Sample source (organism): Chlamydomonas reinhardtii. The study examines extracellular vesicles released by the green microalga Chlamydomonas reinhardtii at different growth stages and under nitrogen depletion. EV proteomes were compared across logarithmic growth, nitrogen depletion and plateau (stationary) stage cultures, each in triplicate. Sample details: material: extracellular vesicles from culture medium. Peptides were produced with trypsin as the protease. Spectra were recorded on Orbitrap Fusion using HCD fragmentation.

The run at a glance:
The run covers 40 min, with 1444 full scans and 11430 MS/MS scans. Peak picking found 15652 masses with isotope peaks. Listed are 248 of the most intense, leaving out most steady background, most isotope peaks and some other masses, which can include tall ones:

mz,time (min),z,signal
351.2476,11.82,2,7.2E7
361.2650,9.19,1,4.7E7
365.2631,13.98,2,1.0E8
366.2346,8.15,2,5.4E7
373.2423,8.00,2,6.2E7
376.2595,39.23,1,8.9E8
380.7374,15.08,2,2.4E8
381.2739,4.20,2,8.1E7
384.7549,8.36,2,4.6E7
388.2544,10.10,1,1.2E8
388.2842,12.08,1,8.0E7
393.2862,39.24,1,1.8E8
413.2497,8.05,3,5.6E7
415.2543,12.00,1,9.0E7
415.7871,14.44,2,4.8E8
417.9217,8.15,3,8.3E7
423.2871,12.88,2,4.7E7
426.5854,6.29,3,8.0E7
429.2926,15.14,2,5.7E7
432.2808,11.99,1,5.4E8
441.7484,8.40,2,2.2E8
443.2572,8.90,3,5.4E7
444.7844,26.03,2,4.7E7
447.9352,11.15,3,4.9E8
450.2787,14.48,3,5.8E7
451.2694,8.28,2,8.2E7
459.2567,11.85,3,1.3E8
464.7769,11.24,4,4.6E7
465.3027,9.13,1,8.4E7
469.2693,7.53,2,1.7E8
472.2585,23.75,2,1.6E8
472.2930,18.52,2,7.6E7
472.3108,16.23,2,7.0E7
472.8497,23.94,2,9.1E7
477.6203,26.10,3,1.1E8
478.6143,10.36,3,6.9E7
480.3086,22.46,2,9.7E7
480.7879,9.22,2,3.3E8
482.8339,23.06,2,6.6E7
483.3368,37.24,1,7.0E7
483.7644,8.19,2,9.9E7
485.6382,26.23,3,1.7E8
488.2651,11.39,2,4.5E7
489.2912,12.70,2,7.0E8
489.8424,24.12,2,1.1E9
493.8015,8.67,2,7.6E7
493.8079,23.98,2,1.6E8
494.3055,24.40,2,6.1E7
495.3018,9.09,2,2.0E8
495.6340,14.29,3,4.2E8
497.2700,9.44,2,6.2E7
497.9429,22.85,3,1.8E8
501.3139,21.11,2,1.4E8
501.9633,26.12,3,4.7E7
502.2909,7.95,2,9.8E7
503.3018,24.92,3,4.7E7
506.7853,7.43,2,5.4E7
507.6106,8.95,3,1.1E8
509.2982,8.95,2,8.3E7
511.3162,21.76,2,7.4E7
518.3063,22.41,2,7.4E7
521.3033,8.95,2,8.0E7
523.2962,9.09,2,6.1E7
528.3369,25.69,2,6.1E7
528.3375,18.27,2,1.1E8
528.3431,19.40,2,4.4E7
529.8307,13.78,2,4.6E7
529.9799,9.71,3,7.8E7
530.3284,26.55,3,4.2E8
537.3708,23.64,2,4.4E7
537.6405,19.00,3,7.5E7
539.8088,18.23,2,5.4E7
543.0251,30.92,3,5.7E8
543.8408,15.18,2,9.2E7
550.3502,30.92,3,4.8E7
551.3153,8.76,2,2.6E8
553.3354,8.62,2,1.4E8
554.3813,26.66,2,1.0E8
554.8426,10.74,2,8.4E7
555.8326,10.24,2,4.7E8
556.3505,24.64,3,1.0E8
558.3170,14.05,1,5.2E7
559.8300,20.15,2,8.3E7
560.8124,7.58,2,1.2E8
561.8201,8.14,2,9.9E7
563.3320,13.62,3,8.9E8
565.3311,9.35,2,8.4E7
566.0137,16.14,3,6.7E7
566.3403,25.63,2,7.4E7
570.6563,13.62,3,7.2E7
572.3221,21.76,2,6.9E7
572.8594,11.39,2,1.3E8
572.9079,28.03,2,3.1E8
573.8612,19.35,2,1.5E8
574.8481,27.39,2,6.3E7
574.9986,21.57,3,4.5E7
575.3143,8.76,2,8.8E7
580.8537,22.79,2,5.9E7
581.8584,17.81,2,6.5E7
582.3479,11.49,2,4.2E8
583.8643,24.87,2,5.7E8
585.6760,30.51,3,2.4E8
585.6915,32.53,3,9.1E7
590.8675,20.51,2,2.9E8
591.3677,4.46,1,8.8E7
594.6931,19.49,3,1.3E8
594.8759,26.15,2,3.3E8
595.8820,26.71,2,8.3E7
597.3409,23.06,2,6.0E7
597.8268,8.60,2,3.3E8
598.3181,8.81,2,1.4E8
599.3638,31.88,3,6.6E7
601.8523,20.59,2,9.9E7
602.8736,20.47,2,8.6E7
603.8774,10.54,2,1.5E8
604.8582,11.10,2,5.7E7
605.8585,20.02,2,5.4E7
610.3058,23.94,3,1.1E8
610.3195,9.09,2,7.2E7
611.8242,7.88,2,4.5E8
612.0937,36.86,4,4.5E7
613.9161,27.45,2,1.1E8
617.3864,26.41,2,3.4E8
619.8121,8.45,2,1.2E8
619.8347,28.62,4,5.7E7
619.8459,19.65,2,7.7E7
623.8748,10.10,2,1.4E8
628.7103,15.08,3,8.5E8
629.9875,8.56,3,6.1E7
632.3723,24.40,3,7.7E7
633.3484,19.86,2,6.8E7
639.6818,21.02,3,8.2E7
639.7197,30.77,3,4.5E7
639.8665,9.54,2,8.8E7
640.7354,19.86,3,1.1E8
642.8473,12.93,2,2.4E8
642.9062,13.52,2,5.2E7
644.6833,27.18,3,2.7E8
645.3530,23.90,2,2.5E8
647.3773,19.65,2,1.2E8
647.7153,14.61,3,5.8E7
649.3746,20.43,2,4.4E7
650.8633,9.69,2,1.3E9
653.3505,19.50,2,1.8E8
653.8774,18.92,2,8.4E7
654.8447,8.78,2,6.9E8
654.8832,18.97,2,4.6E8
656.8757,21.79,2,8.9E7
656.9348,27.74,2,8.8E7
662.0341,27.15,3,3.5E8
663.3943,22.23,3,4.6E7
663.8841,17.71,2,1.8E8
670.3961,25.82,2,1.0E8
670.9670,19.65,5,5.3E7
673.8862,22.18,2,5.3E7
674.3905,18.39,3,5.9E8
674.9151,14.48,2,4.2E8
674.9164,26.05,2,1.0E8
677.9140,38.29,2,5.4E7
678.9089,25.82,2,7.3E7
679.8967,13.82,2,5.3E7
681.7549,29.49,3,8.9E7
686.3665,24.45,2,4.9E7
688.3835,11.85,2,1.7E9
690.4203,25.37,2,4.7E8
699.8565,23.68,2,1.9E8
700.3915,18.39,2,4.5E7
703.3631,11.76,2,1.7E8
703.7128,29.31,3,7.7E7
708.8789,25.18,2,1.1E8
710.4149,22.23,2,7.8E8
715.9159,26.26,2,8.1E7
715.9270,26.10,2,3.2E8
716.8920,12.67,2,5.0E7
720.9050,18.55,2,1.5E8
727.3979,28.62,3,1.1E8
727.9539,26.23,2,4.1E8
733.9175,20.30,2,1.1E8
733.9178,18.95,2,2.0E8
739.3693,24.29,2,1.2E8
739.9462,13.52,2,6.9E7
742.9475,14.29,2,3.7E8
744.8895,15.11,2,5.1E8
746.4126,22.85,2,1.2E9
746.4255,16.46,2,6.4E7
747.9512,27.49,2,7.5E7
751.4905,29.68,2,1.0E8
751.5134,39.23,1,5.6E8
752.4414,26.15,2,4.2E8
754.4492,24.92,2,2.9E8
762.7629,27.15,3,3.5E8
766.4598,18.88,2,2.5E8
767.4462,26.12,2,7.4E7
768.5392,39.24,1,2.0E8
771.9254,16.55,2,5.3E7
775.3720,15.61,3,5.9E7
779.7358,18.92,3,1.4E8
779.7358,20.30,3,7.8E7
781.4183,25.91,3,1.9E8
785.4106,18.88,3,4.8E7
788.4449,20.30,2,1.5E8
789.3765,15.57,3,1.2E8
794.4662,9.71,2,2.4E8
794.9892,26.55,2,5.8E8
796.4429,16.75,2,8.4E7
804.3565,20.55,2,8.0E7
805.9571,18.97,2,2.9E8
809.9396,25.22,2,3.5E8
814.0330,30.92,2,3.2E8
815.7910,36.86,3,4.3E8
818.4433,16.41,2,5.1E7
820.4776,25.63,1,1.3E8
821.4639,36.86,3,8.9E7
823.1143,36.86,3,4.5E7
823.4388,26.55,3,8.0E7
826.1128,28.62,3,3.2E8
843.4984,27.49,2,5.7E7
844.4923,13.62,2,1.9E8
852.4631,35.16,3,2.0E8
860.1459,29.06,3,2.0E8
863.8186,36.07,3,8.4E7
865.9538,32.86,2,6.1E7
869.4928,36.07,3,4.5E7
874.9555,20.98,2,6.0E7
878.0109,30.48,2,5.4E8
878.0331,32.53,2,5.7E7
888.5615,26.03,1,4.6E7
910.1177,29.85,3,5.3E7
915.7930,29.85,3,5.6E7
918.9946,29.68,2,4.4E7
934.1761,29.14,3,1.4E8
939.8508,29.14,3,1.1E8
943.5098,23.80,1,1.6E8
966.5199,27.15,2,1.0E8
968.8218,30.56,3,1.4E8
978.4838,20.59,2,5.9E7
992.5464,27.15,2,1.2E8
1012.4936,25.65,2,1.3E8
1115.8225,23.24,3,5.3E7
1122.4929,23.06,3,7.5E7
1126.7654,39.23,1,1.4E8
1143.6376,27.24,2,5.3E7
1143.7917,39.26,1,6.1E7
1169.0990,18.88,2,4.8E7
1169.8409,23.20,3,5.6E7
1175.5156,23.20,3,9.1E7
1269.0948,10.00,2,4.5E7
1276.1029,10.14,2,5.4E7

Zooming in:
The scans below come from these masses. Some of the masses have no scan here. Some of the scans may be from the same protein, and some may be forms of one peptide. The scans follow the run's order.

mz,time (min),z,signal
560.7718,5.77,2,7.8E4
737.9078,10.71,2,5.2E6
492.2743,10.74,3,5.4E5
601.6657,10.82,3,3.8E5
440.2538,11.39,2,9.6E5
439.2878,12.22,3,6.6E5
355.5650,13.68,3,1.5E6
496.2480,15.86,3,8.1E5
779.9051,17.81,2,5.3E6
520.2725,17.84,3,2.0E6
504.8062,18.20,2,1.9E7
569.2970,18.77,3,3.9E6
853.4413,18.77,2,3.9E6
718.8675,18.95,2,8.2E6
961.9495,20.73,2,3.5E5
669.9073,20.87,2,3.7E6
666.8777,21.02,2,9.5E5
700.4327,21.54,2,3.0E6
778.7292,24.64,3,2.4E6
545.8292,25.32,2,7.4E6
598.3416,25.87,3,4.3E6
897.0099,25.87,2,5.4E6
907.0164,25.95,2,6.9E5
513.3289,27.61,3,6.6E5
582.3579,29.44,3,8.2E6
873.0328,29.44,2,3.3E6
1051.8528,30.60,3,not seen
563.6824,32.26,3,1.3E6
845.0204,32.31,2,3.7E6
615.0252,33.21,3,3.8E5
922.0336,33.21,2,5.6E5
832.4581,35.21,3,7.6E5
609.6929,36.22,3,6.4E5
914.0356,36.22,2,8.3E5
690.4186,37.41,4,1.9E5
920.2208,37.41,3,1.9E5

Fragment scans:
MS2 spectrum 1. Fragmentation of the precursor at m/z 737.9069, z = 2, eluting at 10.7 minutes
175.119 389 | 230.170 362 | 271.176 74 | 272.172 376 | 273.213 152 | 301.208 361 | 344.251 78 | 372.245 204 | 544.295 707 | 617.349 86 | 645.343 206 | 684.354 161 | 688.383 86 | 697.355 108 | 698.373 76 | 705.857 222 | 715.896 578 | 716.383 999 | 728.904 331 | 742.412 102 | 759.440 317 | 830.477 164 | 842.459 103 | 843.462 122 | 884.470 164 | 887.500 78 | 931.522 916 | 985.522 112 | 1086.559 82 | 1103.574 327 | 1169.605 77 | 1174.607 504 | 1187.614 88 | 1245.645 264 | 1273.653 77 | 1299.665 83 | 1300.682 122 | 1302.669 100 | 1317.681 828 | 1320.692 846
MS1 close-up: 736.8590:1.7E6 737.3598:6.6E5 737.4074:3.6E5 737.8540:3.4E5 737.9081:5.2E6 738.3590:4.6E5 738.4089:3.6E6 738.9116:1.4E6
Fragment assignments:
716.383 b6
931.522 y9
544.295 b4
1174.607 y12
175.119 y1
230.170 tag ion
301.208 b1
728.904 precursor-H2O++
1103.574 y11
759.440 y7
645.343 b5
372.245 b2
830.477 y8
884.470 b8
273.213 a1
985.522 b9
742.412 y7-NH3
1187.614 b11
688.383 a6
617.349 a5
1086.559 b10
344.251 a2
1169.605 b11-H2O
698.373 b6-H2O
271.176 y2-NH3
Top hit: [+229.1629]-AAGDTAPATTTLR
Probability correct: 99%

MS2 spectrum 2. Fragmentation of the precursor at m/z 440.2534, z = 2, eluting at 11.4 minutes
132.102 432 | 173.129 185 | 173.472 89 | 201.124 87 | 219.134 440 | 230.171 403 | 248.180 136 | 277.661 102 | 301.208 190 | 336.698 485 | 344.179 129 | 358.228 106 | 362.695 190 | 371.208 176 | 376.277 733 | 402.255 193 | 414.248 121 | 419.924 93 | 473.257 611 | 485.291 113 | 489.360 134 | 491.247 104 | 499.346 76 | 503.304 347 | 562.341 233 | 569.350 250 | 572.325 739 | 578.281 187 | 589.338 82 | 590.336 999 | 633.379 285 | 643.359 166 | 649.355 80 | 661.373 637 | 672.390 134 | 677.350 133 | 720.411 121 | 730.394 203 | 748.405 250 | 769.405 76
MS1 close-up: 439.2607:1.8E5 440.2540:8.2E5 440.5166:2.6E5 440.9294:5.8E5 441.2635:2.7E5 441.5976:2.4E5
Fragment assignments: no assignments
Top hit: not identified

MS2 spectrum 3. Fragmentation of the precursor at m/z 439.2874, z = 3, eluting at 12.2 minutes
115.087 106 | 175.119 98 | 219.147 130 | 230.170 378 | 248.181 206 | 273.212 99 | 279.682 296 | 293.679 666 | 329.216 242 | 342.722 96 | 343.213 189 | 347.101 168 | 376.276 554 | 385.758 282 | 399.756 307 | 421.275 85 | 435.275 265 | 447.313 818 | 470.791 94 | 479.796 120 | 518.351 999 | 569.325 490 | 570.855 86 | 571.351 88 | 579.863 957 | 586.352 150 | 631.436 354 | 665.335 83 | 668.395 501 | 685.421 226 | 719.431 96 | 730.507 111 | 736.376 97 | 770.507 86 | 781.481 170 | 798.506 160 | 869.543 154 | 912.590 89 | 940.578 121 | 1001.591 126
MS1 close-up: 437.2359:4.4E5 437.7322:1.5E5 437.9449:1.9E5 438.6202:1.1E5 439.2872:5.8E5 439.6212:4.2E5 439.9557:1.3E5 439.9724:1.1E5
Fragment assignments:
518.351 y3
447.313 y2
293.679 b3++
376.276 y1
668.395 b4-NH3
569.325 b3-NH3
230.170 tag ion
631.436 y4
399.756 b5++
435.275 b6++
685.421 b4
343.213 b4++
781.481 b5-NH3
798.506 b5
869.543 b6
586.352 b3
940.578 b7
730.507 y5
470.791 b7++
912.590 a7
770.507 a5
421.275 y6-H2O++
Top hit: [+229.1629]-RAEVLAAK[+229.1629]
Probability correct: 99%

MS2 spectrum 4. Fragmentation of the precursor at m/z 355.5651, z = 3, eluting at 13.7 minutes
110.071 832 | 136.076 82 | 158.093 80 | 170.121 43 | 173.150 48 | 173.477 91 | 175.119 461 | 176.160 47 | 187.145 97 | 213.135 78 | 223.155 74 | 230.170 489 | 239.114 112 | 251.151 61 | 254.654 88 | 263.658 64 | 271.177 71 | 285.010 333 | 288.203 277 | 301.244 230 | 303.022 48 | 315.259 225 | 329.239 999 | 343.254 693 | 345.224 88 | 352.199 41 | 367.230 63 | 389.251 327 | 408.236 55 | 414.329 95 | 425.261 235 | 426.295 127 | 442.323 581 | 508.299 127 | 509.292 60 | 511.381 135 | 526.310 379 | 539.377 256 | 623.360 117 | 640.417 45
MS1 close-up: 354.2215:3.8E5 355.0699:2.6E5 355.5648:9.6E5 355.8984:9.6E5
Fragment assignments:
110.071 immonium H
343.254 b1
442.323 b2
230.170 tag ion
175.119 y1
526.310 y4
288.203 y2
539.377 b3
425.261 y3
315.259 a1
511.381 a3
508.299 y4-H2O
623.360 y5
239.114 internal TH
414.329 a2
254.654 y4-H2O++
158.093 y1-NH3
213.135 y3++
223.155 internal HI-CO
271.177 y2-NH3
263.658 y4++
251.151 internal HI
408.236 y3-NH3
352.199 internal THI
Top hit: [+229.1629]-LVPTHIR
Probability correct: 99%

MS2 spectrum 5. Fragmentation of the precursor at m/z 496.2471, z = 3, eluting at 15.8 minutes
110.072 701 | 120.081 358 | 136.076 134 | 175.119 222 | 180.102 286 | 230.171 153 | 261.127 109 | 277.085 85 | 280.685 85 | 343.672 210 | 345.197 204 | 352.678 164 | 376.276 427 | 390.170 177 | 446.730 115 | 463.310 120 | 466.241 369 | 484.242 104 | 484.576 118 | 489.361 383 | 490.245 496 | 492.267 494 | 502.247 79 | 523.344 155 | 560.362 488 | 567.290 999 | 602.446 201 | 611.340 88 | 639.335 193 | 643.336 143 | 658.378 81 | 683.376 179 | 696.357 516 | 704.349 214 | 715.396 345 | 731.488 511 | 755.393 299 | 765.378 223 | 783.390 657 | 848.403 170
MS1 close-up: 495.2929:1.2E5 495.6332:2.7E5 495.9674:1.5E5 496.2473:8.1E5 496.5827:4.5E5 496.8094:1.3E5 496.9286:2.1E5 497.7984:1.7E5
Fragment assignments:
567.290 y4
110.072 immonium H
783.390 b5
696.357 b4
490.245 precursor-H2O+++
492.267 b2
466.241 y3
120.081 immonium F
755.393 a5
765.378 b5-H2O
175.119 y1
704.349 y5
343.672 y5-H2O++
345.197 b1
639.335 b3
848.403 y7
352.678 y5++
230.171 tag ion
136.076 immonium Y
611.340 a3
502.247 b7-H2O++
Top hit: [+229.1629]-DFFGSHTYQR
Probability correct: 99%

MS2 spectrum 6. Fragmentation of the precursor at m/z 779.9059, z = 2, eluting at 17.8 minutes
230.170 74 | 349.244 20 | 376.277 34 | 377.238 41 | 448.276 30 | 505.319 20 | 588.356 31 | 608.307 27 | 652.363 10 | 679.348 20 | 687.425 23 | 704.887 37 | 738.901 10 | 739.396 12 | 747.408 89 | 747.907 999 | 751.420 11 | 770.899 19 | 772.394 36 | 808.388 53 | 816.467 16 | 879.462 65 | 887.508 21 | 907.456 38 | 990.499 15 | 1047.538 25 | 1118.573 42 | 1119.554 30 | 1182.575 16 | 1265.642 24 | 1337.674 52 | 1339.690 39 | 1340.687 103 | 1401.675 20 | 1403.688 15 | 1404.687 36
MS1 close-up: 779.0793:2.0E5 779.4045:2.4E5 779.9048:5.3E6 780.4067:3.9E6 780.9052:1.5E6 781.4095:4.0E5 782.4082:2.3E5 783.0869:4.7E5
Fragment assignments:
747.907 precursor-CH4SO++
230.170 tag ion
879.462 a6
808.388 b5
1118.573 y8-CH4SO
377.238 b1
907.456 b6
376.277 y1
588.356 y3-CH4SO
448.276 b2
608.307 b3
1047.538 y7-CH4SO
687.425 y4-CH4SO
887.508 y6-CH4SO
349.244 a1
679.348 b4
505.319 y2
770.899 precursor-H2O++
1182.575 y8
816.467 y5-CH4SO
990.499 b7-CH4SO
751.420 y4
Top hit: [+229.1629]-FAC[+57.0215]AEVM[+15.9949]EK[+229.1629]
Probability correct: 99%

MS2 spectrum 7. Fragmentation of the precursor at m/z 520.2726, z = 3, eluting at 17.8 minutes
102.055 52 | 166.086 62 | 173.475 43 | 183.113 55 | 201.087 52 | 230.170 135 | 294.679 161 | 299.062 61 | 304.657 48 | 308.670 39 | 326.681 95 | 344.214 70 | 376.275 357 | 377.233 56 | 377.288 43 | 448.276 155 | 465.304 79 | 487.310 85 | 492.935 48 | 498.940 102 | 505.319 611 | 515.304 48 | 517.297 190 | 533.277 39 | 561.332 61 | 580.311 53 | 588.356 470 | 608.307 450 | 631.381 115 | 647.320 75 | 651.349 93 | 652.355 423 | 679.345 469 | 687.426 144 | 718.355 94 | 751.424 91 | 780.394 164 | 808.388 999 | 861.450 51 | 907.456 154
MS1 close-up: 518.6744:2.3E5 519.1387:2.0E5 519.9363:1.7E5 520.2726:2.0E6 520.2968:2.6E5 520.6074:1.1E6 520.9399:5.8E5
Same neutral mass as scan 6, in a different charge state and at about the same time. The peaks in common include scan 6's b2, b3, b4, b5, b6, y1, y2 and y4.
Fragment assignments:
808.388 b5
505.319 y2
588.356 y3-CH4SO
679.345 b4
608.307 b3
652.355 y3
376.275 y1
780.394 a5
448.276 b2
907.456 b6
687.426 y4-CH4SO
230.170 tag ion
498.940 precursor-CH4SO+++
326.681 y3++
651.349 a4
751.424 y4
487.310 y2-H2O
580.311 a3
201.087 internal AE
102.055 immonium E
Top hit: [+229.1629]-FAC[+57.0215]AEVM[+15.9949]EK[+229.1629]
Probability correct: 99%

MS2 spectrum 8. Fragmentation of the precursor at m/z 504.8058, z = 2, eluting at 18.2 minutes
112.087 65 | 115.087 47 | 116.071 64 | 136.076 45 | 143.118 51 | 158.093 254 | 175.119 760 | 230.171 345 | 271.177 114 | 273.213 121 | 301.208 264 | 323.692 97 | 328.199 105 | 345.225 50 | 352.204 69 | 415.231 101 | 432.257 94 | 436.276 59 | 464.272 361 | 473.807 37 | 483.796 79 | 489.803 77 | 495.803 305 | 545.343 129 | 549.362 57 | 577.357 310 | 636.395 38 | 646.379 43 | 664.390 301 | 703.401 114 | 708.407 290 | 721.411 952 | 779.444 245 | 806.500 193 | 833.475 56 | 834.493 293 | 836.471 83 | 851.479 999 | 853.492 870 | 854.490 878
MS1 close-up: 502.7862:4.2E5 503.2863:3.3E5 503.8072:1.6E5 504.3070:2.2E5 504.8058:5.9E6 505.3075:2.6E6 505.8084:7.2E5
Fragment assignments:
721.411 b5
175.119 y1
464.272 b2
230.171 tag ion
577.357 b3
495.803 precursor-H2O++
664.390 b4
834.493 b6
708.407 y6
301.208 b1
158.093 y1-NH3
806.500 a6
545.343 y5
273.213 a1
271.177 y2-NH3
703.401 b5-H2O
328.199 y3-NH3
415.231 y4-NH3
432.257 y4
112.087 immonium R-NH3
436.276 a2
549.362 a3
345.225 y3
136.076 immonium Y
646.379 b4-H2O
636.395 a4
Top hit: [+229.1629]-AYLSGLR
Probability correct: 99%

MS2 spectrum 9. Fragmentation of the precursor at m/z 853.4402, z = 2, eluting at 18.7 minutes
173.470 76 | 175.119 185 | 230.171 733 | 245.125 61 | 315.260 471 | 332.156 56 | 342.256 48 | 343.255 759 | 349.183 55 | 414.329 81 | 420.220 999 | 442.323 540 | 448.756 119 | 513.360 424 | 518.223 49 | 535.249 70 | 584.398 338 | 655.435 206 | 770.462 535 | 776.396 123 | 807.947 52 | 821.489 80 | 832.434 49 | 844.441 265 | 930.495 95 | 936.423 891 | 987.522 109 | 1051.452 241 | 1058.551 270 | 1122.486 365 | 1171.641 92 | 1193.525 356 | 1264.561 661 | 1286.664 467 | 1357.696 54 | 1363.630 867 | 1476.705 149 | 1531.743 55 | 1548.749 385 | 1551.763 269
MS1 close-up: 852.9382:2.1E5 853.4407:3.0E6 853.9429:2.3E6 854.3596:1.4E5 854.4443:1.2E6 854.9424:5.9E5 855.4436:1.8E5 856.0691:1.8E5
Fragment assignments:
420.220 y4
936.423 y9
1363.630 y14
343.255 b1
230.171 tag ion
1264.561 y13
442.323 b2
770.462 b6
315.260 a1
1286.664 b11
513.360 b3
1122.486 y11
1193.525 y12
584.398 b4
1058.551 b9
844.441 precursor-H2O++
1051.452 y10
655.435 b5
175.119 y1
776.396 y8
987.522 b8
930.495 b7
1171.641 b10
414.329 a2
535.249 y5
245.125 y2-NH3
332.156 y3-NH3
349.183 y3
1357.696 b12
518.223 y5-NH3
Top hit: [+229.1629]-IVAAADC[+57.0215]GALDASSR
Probability correct: 99%

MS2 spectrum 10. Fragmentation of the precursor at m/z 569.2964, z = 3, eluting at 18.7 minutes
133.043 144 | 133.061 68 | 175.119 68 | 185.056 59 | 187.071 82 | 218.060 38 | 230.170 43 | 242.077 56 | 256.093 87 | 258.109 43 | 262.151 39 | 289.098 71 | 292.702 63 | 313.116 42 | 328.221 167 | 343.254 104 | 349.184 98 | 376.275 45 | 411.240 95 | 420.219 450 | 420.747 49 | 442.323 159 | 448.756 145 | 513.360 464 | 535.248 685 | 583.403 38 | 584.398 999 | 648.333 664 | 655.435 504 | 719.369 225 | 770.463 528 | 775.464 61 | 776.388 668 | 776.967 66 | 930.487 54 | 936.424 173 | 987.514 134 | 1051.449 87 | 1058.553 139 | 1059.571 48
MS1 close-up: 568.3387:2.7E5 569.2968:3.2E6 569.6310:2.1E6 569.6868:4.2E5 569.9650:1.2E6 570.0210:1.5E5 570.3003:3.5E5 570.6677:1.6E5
Same neutral mass as scan 9, in a different charge state and at about the same time. The peaks in common include scan 9's b9, y1, y3, y4, y5, y8, y9 and y10.
Fragment assignments:
584.398 b4
535.248 y5
776.388 y8
648.333 y6
770.463 b6
655.435 b5
513.360 b3
420.219 y4
719.369 y7
936.424 y9
442.323 b2
133.043 immonium C(cam)
1058.553 b9
987.514 b8
343.254 b1
349.184 y3
1051.449 y10
187.071 internal AD
289.098 internal C[+57.0215]GA
175.119 y1
930.487 b7
230.170 tag ion
258.109 internal AAD
262.151 y2
218.060 internal C[+57.0215]G
Top hit: [+229.1629]-IVAAADC[+57.0215]GALDASSR
Probability correct: 99%

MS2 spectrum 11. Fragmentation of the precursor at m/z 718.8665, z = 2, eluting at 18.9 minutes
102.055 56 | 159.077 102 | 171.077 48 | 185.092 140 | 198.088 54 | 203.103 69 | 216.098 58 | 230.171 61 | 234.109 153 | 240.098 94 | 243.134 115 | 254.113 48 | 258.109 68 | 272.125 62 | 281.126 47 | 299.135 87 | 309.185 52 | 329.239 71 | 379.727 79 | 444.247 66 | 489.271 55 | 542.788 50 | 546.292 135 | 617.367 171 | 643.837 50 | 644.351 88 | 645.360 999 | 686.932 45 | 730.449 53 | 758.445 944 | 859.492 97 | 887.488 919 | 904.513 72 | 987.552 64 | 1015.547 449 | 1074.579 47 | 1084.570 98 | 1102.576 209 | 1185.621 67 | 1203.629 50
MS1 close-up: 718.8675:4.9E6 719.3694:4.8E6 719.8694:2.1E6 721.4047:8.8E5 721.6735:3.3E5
Fragment assignments:
645.360 b4
758.445 b5
887.488 b6
1015.547 b7
1102.576 b8
617.367 a4
234.109 y3
185.092 internal TT-H2O
546.292 b3
243.134 internal LE
159.077 internal TG
1084.570 b8-H2O
859.492 a6
240.098 internal EQ-H2O
329.239 b1
203.103 internal TT
258.109 internal EQ
1185.621 b9-H2O
987.552 a7
230.171 tag ion
216.098 y3-H2O
102.055 immonium E
489.271 b2
730.449 a5
1203.629 b9
1074.579 a8
Top hit: [+229.1629]-VC[+57.0215]GVLEQSTTGG
Probability correct: 99%

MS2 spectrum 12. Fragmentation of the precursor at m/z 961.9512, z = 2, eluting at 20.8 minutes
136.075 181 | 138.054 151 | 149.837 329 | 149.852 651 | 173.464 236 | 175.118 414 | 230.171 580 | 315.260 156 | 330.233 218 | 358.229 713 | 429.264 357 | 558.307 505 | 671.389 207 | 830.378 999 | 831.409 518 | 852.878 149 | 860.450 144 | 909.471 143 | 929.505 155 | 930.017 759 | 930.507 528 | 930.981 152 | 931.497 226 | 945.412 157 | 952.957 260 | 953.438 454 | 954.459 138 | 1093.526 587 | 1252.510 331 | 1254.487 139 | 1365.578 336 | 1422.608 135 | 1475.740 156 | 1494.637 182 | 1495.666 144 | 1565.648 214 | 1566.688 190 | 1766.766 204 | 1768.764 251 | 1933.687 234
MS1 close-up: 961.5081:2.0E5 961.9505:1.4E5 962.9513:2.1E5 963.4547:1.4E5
Fragment assignments:
830.378 y6
358.229 b1
1093.526 b7
230.171 tag ion
831.409 b5
558.307 b3
953.438 precursor-NH3++
175.118 y1
429.264 b2
1365.578 y10
1252.510 y9
952.957 precursor-H2O++
330.233 a1
1565.648 y12
671.389 b4
1494.637 y11
136.075 immonium Y
945.412 y7
Top hit: [+229.1629]-QAELC[+57.0215]FDNQSYYR
Probability correct: 99%

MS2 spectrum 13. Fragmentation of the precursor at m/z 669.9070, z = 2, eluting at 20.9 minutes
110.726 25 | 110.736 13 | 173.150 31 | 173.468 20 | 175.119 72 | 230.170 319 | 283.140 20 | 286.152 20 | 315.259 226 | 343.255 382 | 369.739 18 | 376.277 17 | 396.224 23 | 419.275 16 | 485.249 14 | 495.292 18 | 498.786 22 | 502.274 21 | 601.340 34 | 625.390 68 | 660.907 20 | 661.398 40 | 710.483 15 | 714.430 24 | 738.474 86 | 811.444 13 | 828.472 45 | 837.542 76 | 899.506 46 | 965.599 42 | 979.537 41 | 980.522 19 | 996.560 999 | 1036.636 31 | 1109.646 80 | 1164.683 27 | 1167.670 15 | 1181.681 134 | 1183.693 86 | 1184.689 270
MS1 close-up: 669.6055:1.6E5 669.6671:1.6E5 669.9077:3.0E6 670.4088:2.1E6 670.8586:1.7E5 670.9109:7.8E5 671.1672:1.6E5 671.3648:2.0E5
Fragment assignments:
996.560 y9
343.255 b1
230.170 tag ion
315.259 a1
738.474 b5
837.542 b6
175.119 y1
625.390 b4
899.506 y8
828.472 y7
965.599 b7
979.537 y9-NH3
661.398 precursor-NH3++
601.340 y5
1036.636 b8
714.430 y6
396.224 internal PANL
498.786 y9++
502.274 y4
660.907 precursor-H2O++
286.152 y2-NH3
283.140 internal PAN
495.292 internal PANLV
485.249 y4-NH3
811.444 y7-NH3
Top hit: [+229.1629]-LPANLVQAQR
Probability correct: 99%

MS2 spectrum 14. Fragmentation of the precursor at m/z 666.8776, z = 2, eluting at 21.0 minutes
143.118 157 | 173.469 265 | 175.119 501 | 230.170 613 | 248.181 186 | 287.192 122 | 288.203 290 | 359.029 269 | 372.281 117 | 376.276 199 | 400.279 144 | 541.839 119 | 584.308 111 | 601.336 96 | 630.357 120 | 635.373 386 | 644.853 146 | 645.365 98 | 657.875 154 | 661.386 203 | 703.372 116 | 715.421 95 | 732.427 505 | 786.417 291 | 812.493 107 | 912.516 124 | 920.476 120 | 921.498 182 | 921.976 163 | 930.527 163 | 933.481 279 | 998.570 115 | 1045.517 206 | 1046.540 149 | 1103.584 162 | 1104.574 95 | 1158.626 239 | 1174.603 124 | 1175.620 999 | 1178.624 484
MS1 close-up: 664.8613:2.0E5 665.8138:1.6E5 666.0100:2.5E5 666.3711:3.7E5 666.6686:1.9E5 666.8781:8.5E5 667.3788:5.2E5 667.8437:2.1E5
Fragment assignments:
230.170 tag ion
732.427 b6
175.119 y1
786.417 y8
933.481 y9
1158.626 b10
661.386 b5
930.527 b8
657.875 precursor-H2O++
400.279 b2
912.516 b8-H2O
287.192 b1
372.281 a2
584.308 y5-NH3
601.336 y5
Top hit: [+229.1629]-GLFGGAPTVER
Probability correct: 99%

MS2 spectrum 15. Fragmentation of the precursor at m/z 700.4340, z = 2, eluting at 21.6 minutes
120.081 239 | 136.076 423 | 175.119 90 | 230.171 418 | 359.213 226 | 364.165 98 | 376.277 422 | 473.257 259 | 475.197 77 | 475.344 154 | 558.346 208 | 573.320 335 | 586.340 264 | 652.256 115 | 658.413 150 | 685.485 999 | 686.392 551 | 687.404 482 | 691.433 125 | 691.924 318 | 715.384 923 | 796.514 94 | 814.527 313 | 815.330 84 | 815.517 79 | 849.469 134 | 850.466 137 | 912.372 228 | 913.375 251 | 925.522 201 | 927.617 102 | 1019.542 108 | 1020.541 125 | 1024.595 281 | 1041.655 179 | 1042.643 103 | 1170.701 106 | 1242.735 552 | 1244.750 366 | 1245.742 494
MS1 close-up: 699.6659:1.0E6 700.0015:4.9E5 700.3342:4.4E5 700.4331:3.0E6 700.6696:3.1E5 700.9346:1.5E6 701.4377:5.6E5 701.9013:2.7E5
Fragment assignments:
685.485 y4
715.384 b4
376.277 y1
230.171 tag ion
691.924 precursor-NH3++
814.527 y5
1024.595 b7
586.340 b3
473.257 b2
359.213 b1
558.346 a3
925.522 b6
1041.655 y7
475.344 y2
691.433 precursor-H2O++
927.617 y6
796.514 y5-H2O
Top hit: [+229.1629]-ENIEPLVK[+229.1629]
Probability correct: 99%

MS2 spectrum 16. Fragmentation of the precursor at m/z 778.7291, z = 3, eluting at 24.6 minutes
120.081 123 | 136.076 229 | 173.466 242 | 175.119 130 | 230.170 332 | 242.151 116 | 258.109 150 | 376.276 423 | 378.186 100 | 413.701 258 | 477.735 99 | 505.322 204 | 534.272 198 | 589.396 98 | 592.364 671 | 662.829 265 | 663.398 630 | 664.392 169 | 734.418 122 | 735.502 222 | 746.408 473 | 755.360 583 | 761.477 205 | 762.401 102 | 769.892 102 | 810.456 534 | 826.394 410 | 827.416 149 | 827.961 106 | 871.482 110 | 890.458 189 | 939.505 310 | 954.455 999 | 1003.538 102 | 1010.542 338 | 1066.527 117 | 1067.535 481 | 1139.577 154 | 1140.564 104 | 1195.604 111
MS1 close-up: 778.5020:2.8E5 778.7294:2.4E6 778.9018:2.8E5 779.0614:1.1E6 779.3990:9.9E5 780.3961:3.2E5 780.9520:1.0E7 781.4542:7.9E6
Fragment assignments:
954.455 b7
663.398 y4
755.360 b5
810.456 y5
1067.535 b8
376.276 y1
826.394 b6
1010.542 y7
230.170 tag ion
939.505 y6
136.076 immonium Y
505.322 y2
890.458 b7-CH4SO
1139.577 y8
258.109 internal QE
120.081 immonium F
242.151 internal QL
1195.604 b9
762.401 b6-CH4SO
1003.538 b8-CH4SO
Top hit: [+229.1629]-GM[+15.9949]SAYAQLQEAEFASEK[+229.1629]
Probability correct: 99%

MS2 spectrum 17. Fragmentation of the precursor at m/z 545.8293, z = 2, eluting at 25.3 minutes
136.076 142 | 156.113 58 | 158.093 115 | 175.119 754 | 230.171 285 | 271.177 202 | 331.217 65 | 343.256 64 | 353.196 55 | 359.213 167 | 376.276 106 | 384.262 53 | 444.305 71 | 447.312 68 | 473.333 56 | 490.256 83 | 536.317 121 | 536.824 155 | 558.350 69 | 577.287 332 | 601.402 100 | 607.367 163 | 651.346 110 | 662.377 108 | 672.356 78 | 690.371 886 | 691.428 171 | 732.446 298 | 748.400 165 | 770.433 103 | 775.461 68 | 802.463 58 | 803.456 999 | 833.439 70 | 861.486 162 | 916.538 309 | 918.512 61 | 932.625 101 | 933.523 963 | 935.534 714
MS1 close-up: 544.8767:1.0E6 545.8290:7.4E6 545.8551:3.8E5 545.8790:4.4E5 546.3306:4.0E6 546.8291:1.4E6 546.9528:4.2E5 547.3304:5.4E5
Fragment assignments:
803.456 b5
690.371 b4
175.119 y1
577.287 b3
916.538 b6
732.446 y6
230.171 tag ion
271.177 y2-NH3
359.213 b1
536.824 precursor-H2O++
158.093 y1-NH3
662.377 a4
601.402 y5
490.256 b2
672.356 b4-H2O
775.461 a5
331.217 a1
384.262 y3-NH3
Top hit: [+229.1629]-EMSLLLR
Probability correct: 99%

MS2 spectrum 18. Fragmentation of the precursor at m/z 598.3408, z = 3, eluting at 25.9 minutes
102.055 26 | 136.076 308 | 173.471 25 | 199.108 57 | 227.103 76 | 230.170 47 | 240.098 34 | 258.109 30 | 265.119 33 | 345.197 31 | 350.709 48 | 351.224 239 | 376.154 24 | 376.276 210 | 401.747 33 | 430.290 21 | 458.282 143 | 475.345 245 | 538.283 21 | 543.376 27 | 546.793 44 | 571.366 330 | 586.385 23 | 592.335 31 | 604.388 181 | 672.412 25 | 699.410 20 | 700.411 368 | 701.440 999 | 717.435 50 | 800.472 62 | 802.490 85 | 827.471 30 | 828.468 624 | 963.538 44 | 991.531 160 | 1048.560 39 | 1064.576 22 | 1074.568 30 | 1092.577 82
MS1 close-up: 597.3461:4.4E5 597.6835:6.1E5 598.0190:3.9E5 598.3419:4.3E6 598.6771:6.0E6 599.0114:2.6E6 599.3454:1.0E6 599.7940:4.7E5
Fragment assignments:
701.440 y4
828.468 b5
700.411 b4
571.366 b3
136.076 immonium Y
475.345 y2
351.224 y4++
376.276 y1
604.388 y3
991.531 b6
458.282 b2
802.490 y5
1092.577 b7
227.103 internal PE
800.472 a5
199.108 internal TP
230.170 tag ion
963.538 a6
240.098 internal EQ-H2O
265.119 internal YT
401.747 y5++
592.335 precursor-H2O+++
345.197 b1
1074.568 b7-H2O
258.109 internal EQ
543.376 a3
102.055 immonium E
672.412 a4
430.290 a2
Top hit: [+229.1629]-DLIEQYTPEVK[+229.1629]
Probability correct: 99%

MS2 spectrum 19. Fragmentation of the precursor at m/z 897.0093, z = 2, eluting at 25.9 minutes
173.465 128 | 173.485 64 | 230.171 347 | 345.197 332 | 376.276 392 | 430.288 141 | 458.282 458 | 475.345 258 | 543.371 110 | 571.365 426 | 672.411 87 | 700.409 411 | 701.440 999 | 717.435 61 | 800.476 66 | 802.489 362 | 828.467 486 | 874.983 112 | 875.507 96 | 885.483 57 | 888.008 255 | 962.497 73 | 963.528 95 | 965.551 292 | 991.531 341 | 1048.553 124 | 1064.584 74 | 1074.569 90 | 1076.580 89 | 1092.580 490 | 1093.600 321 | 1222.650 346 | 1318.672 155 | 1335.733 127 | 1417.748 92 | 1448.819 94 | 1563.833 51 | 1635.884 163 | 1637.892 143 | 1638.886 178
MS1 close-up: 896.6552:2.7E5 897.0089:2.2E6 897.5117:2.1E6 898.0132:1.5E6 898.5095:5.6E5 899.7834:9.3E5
The same neutral mass as scan 18, at another charge and at about the same time. Recurring here: scan 18's b4, b5, b6, b7, y1, y2, y4 and y5.
Fragment assignments:
701.440 y4
1092.580 b7
828.467 b5
458.282 b2
571.365 b3
700.409 b4
376.276 y1
802.489 y5
230.171 tag ion
1222.650 y8
991.531 b6
345.197 b1
965.551 y6
475.345 y2
888.008 precursor-H2O++
1318.672 b9
430.288 a2
1335.733 y9
543.371 a3
1448.819 y10
1417.748 b10
1074.569 b7-H2O
1076.580 y7-NH3
672.411 a4
1064.584 a7
800.476 a5
Top hit: [+229.1629]-DLIEQYTPEVK[+229.1629]
Probability correct: 99%

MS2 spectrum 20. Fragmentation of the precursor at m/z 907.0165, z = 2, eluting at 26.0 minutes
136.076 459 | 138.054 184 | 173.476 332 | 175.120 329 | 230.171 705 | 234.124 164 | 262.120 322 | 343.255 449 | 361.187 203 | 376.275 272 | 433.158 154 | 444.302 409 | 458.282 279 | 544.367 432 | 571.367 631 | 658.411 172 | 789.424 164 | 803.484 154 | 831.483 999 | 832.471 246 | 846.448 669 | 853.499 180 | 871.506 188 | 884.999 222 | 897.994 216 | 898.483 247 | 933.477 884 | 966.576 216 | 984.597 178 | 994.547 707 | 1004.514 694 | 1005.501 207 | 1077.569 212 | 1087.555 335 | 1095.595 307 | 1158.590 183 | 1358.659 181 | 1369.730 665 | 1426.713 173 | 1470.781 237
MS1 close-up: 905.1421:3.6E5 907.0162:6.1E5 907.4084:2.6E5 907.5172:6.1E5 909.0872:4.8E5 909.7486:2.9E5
Fragment assignments:
230.171 tag ion
1369.730 y14
343.255 b1
444.302 b2
175.120 y1
1470.781 y15
Top hit: [+229.1629]-LTPAAAGVAGC[+57.0215]ELVVR
Probability correct: 60%
Probable second peptide in the scan: [+229.1629]-LDLPYYTTDDAAM[+15.9949]ASGGAAQTSVR, charge 3, m/z 907.11; its peaks: b2 458.282, b3 571.367, y8 789.424, b5 831.483, y9 846.448, y10 933.477, b6 994.547, y11 1004.514, b7 1095.595

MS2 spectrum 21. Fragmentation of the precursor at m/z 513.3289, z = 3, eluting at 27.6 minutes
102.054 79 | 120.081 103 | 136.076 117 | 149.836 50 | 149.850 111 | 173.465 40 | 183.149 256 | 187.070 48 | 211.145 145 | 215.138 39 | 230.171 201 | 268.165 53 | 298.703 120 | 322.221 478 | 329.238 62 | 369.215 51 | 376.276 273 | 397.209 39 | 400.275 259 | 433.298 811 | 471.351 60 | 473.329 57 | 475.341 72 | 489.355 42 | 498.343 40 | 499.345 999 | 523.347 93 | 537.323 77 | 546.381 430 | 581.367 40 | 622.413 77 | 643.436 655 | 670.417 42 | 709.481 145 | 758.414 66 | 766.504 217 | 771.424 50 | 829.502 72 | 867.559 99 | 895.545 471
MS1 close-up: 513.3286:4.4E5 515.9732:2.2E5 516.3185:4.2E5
Fragment assignments:
499.345 b3
433.298 y2
643.436 y4
322.221 y4++
895.545 b7
546.381 y3
376.276 y1
400.275 b2
183.149 internal PL-CO
766.504 b6
230.171 tag ion
211.145 internal PL
709.481 b5
102.054 immonium E
829.502 y6
329.238 b1
471.351 a3
268.165 internal AVP
187.070 internal GE
397.209 internal PLGE
Top hit: [+229.1629]-VAVPLGEPLGK[+229.1629]
Probability correct: 99%

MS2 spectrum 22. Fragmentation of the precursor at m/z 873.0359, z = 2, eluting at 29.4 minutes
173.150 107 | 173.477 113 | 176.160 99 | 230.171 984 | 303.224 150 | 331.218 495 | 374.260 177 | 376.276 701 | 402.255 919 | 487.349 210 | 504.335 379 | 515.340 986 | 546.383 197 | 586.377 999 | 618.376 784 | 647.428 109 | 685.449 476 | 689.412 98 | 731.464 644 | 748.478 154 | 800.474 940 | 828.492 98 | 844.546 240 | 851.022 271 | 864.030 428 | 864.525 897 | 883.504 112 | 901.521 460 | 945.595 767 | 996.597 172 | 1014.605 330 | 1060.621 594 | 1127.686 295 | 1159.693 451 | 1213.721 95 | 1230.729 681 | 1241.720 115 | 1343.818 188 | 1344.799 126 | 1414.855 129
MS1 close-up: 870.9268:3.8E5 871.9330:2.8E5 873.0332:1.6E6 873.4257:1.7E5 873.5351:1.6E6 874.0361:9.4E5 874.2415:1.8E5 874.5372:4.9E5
Fragment assignments:
586.377 b4
515.340 b3
230.171 tag ion
800.474 b6
402.255 b2
864.525 precursor-NH3++
618.376 y3
945.595 y6
376.276 y1
1230.729 y9
731.464 y4
1060.621 y7
331.218 b1
685.449 b5
901.521 b7
1159.693 y8
864.030 precursor-H2O++
504.335 y2
1014.605 b8
1127.686 b9
844.546 y5
487.349 a3
1343.818 y10
374.260 a2
996.597 b8-H2O
303.224 a1
1414.855 y11
883.504 b7-H2O
Top hit: [+229.1629]-TAIAVDTILNQK[+229.1629]
Probability correct: 99%

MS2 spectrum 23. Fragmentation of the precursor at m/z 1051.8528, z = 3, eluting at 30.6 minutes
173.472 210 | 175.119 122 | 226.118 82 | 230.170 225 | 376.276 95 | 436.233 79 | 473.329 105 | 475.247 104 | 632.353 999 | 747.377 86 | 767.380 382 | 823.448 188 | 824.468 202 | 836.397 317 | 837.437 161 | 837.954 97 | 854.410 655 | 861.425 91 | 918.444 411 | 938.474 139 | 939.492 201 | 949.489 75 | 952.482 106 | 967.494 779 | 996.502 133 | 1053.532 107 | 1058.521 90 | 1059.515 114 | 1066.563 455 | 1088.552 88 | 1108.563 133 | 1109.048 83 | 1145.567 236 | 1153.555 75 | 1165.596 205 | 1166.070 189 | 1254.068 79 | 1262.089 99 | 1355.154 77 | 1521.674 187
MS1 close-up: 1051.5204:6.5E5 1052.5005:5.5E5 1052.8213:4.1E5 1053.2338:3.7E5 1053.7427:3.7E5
Fragment assignments:
230.170 tag ion
823.448 b5
938.474 b6
175.119 y1
952.482 y15++
1058.521 y17++
Top hit: [+229.1629]-TYTLDDVPDDDK[+229.1629]YTGGDVAPFFSR with an M+1 precursor
Probability correct: 80%

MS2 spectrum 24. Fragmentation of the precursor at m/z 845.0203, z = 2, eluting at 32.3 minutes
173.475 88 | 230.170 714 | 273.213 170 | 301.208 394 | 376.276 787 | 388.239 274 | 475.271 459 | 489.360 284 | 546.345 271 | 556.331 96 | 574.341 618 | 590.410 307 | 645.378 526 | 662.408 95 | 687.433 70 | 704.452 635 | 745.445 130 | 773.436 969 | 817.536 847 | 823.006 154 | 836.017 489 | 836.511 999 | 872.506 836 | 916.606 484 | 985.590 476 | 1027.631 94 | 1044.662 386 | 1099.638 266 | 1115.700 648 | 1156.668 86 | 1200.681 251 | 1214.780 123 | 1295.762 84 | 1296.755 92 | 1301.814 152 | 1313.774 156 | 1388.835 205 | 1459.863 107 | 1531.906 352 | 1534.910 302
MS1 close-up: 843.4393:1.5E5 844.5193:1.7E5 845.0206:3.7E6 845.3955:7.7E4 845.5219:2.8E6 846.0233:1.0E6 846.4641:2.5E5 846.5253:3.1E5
Fragment assignments:
836.511 precursor-NH3++
773.436 b6
817.536 y5
872.506 b7
376.276 y1
230.170 tag ion
1115.700 y8
704.452 y4
574.341 b4
645.378 b5
836.017 precursor-H2O++
916.606 y6
985.590 b8
475.271 b3
301.208 b1
1044.662 y7
590.410 y3
489.360 y2
388.239 b2
546.345 a4
1099.638 b9
1200.681 b10
1388.835 y11
273.213 a1
1313.774 b11
745.445 a6
1214.780 y9
556.331 b4-H2O
1027.631 y7-NH3
1296.755 b11-H2O 13C
1295.762 b11-H2O
Top hit: [+229.1629]-ASSVAQVLNTLK[+229.1629]
Probability correct: 99%

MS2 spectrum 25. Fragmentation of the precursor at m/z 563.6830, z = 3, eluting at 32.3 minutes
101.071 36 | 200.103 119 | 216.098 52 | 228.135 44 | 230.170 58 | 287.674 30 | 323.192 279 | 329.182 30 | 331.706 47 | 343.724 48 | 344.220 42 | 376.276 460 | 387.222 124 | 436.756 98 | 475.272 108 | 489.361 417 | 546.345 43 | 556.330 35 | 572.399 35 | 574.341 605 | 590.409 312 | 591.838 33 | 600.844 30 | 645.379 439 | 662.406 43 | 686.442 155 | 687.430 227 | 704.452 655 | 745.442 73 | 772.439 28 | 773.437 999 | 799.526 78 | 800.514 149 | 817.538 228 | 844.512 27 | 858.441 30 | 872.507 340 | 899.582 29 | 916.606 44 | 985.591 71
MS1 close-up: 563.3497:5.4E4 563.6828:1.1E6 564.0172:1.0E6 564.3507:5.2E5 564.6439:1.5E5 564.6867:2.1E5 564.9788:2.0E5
Same neutral mass as scan 24, in a different charge state and at about the same time. The peaks in common include scan 24's b7, b8, y1, y2, y3, y4, y5 and y6.
Fragment assignments:
773.437 b6
704.452 y4
574.341 b4
376.276 y1
645.379 b5
489.361 y2
872.507 b7
590.409 y3
817.538 y5
687.430 y4-NH3
686.442 y4-H2O
800.514 y5-NH3
200.103 internal AQ
475.272 b3
799.526 y5-H2O
745.442 a6
985.591 b8
230.170 tag ion
216.098 internal NT
343.724 y4-H2O++
228.135 internal QV
916.606 y6
546.345 a4
344.220 y4-NH3++
101.071 immonium Q
572.399 y3-H2O
556.330 b4-H2O
329.182 internal LNT
899.582 y6-NH3
844.512 a7
Top hit: [+229.1629]-ASSVAQVLNTLK[+229.1629]
Probability correct: 99%

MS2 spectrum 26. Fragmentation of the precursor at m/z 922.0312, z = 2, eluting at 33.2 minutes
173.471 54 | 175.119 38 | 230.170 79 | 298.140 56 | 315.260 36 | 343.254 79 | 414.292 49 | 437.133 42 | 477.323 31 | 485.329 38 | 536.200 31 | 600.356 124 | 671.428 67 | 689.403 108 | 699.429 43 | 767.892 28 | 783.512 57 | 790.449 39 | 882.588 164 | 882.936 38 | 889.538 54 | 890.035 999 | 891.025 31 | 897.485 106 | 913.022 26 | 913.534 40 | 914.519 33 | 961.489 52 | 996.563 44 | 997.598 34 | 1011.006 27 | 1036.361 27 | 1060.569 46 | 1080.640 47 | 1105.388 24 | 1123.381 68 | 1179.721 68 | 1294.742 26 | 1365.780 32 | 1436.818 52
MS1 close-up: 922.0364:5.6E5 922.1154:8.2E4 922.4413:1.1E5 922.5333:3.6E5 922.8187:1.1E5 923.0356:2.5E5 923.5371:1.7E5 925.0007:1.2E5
Fragment assignments:
890.035 precursor-CH4SO++
882.588 y8
600.356 b4
897.485 b7-CH4SO
230.170 tag ion
343.254 b1
671.428 a5
783.512 y7
961.489 b7
1436.818 y14-CH4SO
414.292 b2
1080.640 y10-CH4SO
1060.569 b8
996.563 b8-CH4SO
699.429 b5
913.534 precursor-NH3++
175.119 y1
485.329 b3
315.260 a1
997.598 y9
1365.780 y13-CH4SO
913.022 precursor-H2O++
1294.742 y12-CH4SO
Top hit: [+229.1629]-LAADVM[+15.9949]DVPTLIIAR
Probability correct: 99%

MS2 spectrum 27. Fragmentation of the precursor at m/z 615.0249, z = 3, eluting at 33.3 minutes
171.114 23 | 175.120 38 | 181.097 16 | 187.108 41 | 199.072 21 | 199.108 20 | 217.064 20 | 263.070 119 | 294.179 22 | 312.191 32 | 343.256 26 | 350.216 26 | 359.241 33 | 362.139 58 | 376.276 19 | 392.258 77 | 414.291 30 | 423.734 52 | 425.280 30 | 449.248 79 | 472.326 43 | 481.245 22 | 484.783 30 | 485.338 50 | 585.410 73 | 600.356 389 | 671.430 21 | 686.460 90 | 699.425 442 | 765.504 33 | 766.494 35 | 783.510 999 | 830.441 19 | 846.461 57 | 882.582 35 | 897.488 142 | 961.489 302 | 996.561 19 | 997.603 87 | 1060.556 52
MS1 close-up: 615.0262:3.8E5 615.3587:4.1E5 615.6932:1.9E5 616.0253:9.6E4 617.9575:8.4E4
The same neutral mass as scan 26, in a different charge state and at about the same time. The peaks in common include scan 26's b4, b5, b7, b8, y1, y7, y8 and y9.
Fragment assignments:
783.510 y7
699.425 b5
600.356 b4
961.489 b7
897.488 b7-CH4SO
263.070 internal M[+15.9949]D
686.460 y6
997.603 y9
392.258 y7++
585.410 y5
362.139 internal DVM[+15.9949]
846.461 b6
1060.556 b8
472.326 y4
175.120 y1
882.582 y8
359.241 y3
765.504 y7-H2O
312.191 internal PTL
414.291 b2
425.280 internal PTLI
343.256 b1
171.114 internal PT-CO
671.430 a5
199.108 internal PT
996.561 b8-CH4SO
181.097 internal PT-H2O
Top hit: [+229.1629]-LAADVM[+15.9949]DVPTLIIAR
Probability correct: 99%

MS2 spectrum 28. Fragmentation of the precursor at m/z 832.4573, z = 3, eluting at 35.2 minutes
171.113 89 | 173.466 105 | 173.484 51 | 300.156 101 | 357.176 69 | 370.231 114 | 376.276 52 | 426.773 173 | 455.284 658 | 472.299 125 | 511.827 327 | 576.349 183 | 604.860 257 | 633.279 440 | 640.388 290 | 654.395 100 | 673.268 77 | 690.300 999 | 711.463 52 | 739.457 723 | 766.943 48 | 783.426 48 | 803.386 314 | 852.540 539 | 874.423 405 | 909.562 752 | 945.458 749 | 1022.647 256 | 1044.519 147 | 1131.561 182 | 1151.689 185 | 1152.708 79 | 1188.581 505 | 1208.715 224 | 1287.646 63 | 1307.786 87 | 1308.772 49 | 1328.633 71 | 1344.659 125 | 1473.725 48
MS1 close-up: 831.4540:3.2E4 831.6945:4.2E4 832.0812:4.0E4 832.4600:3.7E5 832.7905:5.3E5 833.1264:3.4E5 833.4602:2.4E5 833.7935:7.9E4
Fragment assignments:
690.300 y7
909.562 b7
945.458 y10
739.457 b5
852.540 b6
1188.581 y13
633.279 y6
874.423 y9
803.386 y8
640.388 b4
1022.647 b8
1208.715 b10
1151.689 b9
1131.561 y12
1044.519 y11
472.299 b2
300.156 internal GLE
171.113 internal AV
1307.786 b11
673.268 y7-NH3
357.176 internal GLEG
1287.646 y14
711.463 a5
1473.725 y16
Top hit: [+229.1629]-ELPAVLGLEGVGSVAALGPGC[+57.0215]SGR
Probability correct: 99%

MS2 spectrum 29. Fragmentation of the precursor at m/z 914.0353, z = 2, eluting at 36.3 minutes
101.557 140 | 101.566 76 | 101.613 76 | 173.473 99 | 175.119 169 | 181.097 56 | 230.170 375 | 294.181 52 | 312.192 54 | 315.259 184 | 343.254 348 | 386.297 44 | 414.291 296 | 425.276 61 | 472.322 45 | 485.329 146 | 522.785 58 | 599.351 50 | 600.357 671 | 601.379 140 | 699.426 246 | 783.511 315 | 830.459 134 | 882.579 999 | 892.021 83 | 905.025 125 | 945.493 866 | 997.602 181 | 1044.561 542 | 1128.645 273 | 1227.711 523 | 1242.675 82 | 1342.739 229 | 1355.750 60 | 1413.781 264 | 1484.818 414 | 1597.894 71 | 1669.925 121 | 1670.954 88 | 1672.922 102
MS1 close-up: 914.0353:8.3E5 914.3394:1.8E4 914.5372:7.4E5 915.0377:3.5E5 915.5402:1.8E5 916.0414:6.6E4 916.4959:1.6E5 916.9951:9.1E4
Compared with scan 26, the neutral mass is about 15.99 Da lighter. Recurring here: that scan's b2, b3, b4, b5, y1, y7, y8 and y9. Moved by the same mass: that scan's b7 to 945.493, b8 to 1044.561.
Fragment assignments:
882.579 y8
945.493 b7
600.357 b4
1044.561 b8
1227.711 y11
1484.818 y14
230.170 tag ion
343.254 b1
783.511 y7
414.291 b2
1128.645 y10
1413.781 y13
699.426 b5
1342.739 y12
315.259 a1
997.602 y9
175.119 y1
485.329 b3
830.459 b6
905.025 precursor-H2O++
425.276 internal PTLI
1355.750 b11
312.192 internal PTL
294.181 internal PTL-H2O
472.322 y4
386.297 a2
Top hit: [+229.1629]-LAADVMDVPTLIIAR
Probability correct: 99%

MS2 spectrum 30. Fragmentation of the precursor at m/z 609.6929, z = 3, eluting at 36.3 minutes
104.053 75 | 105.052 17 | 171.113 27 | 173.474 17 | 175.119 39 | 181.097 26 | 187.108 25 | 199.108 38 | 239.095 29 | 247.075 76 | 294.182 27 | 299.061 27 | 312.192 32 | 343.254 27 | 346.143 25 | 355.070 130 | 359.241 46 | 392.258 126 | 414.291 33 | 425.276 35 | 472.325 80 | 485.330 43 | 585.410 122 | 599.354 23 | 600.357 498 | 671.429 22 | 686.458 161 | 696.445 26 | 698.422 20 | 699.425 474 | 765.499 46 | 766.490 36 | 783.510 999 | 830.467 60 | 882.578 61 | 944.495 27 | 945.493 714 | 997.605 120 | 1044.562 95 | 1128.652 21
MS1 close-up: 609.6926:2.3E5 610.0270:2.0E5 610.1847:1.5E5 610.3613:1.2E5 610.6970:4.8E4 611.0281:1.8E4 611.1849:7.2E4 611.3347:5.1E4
The same neutral mass as scan 29, at another charge and at about the same time. The peaks in common include scan 29's b7, b8, y1, y4, y7, y8, y9 and y10.
Fragment assignments:
783.510 y7
945.493 b7
600.357 b4
699.425 b5
686.458 y6
392.258 y7++
585.410 y5
997.605 y9
1044.562 b8
472.325 y4
247.075 internal MD
104.053 immonium M
882.578 y8
830.467 b6
359.241 y3
765.499 y7-H2O
485.330 b3
175.119 y1
199.108 internal PT
766.490 y7-NH3
425.276 internal PTLI
414.291 b2
312.192 internal PTL
171.113 internal PT-CO
343.254 b1
294.182 internal PTL-H2O
181.097 internal PT-H2O
346.143 internal DVM
671.429 a5
1128.652 y10
Top hit: [+229.1629]-LAADVMDVPTLIIAR
Probability correct: 99%

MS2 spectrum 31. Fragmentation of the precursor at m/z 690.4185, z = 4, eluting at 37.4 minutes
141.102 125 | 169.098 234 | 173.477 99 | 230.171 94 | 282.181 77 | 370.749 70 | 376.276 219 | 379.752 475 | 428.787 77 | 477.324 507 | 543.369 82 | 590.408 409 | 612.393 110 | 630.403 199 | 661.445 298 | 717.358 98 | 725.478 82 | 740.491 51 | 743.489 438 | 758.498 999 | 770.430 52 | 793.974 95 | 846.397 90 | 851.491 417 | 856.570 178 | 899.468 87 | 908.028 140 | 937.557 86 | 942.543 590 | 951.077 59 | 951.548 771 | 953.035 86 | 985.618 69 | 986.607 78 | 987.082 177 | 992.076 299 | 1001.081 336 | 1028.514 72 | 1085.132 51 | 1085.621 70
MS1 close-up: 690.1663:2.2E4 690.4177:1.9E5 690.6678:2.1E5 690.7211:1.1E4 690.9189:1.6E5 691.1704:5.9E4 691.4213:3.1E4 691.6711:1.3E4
Fragment assignments:
758.498 y5
951.548 b13++
942.543 b13-H2O++
477.324 y2
379.752 y5++
743.489 b5
851.491 b11++
590.408 y3
1001.081 b14++
992.076 b14-H2O++
661.445 y4
169.098 internal PA
376.276 y1
630.403 b4
856.570 b6
908.028 b12++
141.102 internal PA-CO
612.393 b4-H2O
717.358 internal EDK[+229.1629]D
793.974 b10++
230.171 tag ion
725.478 b5-H2O
543.369 b3
282.181 internal PAL
370.749 y5-H2O++
985.618 b7
740.491 y5-H2O
1085.132 b16++
Top hit: [+229.1629]-SLLSILEEDK[+229.1629]DLSVPALTK[+229.1629]
Probability correct: 99%

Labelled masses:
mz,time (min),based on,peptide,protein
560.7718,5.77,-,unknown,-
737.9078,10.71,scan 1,[+229.1629]-AAGDTAPATTTLR,Uncharacterized protein (A0A2K3CP38)
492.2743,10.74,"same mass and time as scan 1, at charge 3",[+229.1629]-AAGDTAPATTTLR,Uncharacterized protein (A0A2K3CP38)
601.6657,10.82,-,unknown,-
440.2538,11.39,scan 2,unknown,-
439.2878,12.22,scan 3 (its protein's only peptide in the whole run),[+229.1629]-RAEVLAAK[+229.1629],a variant or close relative of Large ribosomal subunit protein uL15/eL18 domain-containing protein (A0A2K3CXF2) (rests on one peptide)
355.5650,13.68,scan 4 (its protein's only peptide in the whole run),[+229.1629]-LVPTHIR,Sulfatase N-terminal domain-containing protein (A0A2K3E0X7) (rests on one peptide)
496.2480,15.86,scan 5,[+229.1629]-DFFGSHTYQR,"6-phosphogluconate dehydrogenase, decarboxylating (A8J5F7)"
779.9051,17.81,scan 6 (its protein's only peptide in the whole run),[+229.1629]-FAC[+57.0215]AEVM[+15.9949]EK[+229.1629],GLN1 (rests on one peptide)
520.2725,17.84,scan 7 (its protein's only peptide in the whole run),[+229.1629]-FAC[+57.0215]AEVM[+15.9949]EK[+229.1629],GLN1 (rests on one peptide)
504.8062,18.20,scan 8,[+229.1629]-AYLSGLR,atpA
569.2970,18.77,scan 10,[+229.1629]-IVAAADC[+57.0215]GALDASSR,Pherophorin domain-containing protein (A0A2K3CT33)
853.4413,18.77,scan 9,[+229.1629]-IVAAADC[+57.0215]GALDASSR,Pherophorin domain-containing protein (A0A2K3CT33)
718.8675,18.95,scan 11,[+229.1629]-VC[+57.0215]GVLEQSTTGG,Pherophorin domain-containing protein (A0A2K3CT33)
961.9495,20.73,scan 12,[+229.1629]-QAELC[+57.0215]FDNQSYYR,Pyruvate kinase (A0A2K3E3L1)
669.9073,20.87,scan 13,[+229.1629]-LPANLVQAQR,"6-phosphogluconate dehydrogenase, decarboxylating (A8J5F7)"
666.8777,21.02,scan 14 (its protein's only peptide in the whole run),[+229.1629]-GLFGGAPTVER,Uncharacterized protein (A0A2K3E133) (rests on one peptide)
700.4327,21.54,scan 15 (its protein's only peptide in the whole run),[+229.1629]-ENIEPLVK[+229.1629],T-complex protein 1 subunit epsilon (A8J7J2) (rests on one peptide)
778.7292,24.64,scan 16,[+229.1629]-GM[+15.9949]SAYAQLQEAEFASEK[+229.1629],isocitrate lyase (A8J244)
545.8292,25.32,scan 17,[+229.1629]-EMSLLLR,atpA
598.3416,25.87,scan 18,[+229.1629]-DLIEQYTPEVK[+229.1629],atpA
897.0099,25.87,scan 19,[+229.1629]-DLIEQYTPEVK[+229.1629],atpA
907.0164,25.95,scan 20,[+229.1629]-LTPAAAGVAGC[+57.0215]ELVVR (uncertain),"Uncharacterized protein (A0A2K3CP38), if the peptide is right"
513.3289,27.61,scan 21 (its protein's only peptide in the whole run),[+229.1629]-VAVPLGEPLGK[+229.1629],Uncharacterized protein (A8J1C9) (rests on one peptide)
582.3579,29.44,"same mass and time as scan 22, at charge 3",[+229.1629]-TAIAVDTILNQK[+229.1629],atpA
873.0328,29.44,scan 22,[+229.1629]-TAIAVDTILNQK[+229.1629],atpA
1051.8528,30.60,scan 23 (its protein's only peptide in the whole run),[+229.1629]-TYTLDDVPDDDK[+229.1629]YTGGDVAPFFSR with an M+1 precursor (uncertain),"Gelsolin-like domain-containing protein (A0A2K3D5U6), if the peptide is right (rests on one peptide)"
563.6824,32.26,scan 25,[+229.1629]-ASSVAQVLNTLK[+229.1629],atpA
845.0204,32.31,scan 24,[+229.1629]-ASSVAQVLNTLK[+229.1629],atpA
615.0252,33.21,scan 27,[+229.1629]-LAADVM[+15.9949]DVPTLIIAR,isocitrate lyase (A8J244)
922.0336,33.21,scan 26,[+229.1629]-LAADVM[+15.9949]DVPTLIIAR,isocitrate lyase (A8J244)
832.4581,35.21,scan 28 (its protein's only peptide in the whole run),[+229.1629]-ELPAVLGLEGVGSVAALGPGC[+57.0215]SGR,Enoyl reductase (ER) domain-containing protein (A8J6Y3) (rests on one peptide)
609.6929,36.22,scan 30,[+229.1629]-LAADVMDVPTLIIAR,isocitrate lyase (A8J244)
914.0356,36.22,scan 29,[+229.1629]-LAADVMDVPTLIIAR,isocitrate lyase (A8J244)
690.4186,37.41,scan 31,[+229.1629]-SLLSILEEDK[+229.1629]DLSVPALTK[+229.1629],Pyruvate kinase (A0A2K3E3L1)
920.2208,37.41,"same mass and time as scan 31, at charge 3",[+229.1629]-SLLSILEEDK[+229.1629]DLSVPALTK[+229.1629],Pyruvate kinase (A0A2K3E3L1)

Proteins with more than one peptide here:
- Scans 5 and 13: 2 peptides of 6-phosphogluconate dehydrogenase, decarboxylating (CHLRE_12g526800v5, A8J5F7). These scans cover residues 519-538 of its 566 residues.
- Scans 8, 17, 18, 19, 22, 24 and 25: 5 peptides of ATP synthase subunit alpha, chloroplastic (atpA, P26526). These scans cover residues 15-25, 177-188, 203-214, 273-279 and 456-462 of its 508 residues.
- Scans 9, 10 and 11: 2 peptides of Pherophorin domain-containing protein (CHLRE_16g654600v5, A0A2K3CT33). These scans cover residues 123-137 and 451-462 of its 3188 residues.
- Scans 12 and 31: 2 peptides of Pyruvate kinase (CHLRE_02g147900v5, A0A2K3E3L1). These scans cover residues 13-31 and 369-381 of its 606 residues.
- Scans 16, 26, 27, 29 and 30: 2 peptides of isocitrate lyase (CHLRE_06g282800v5, A8J244). These scans cover residues 201-215 and 356-372 of its 417 residues.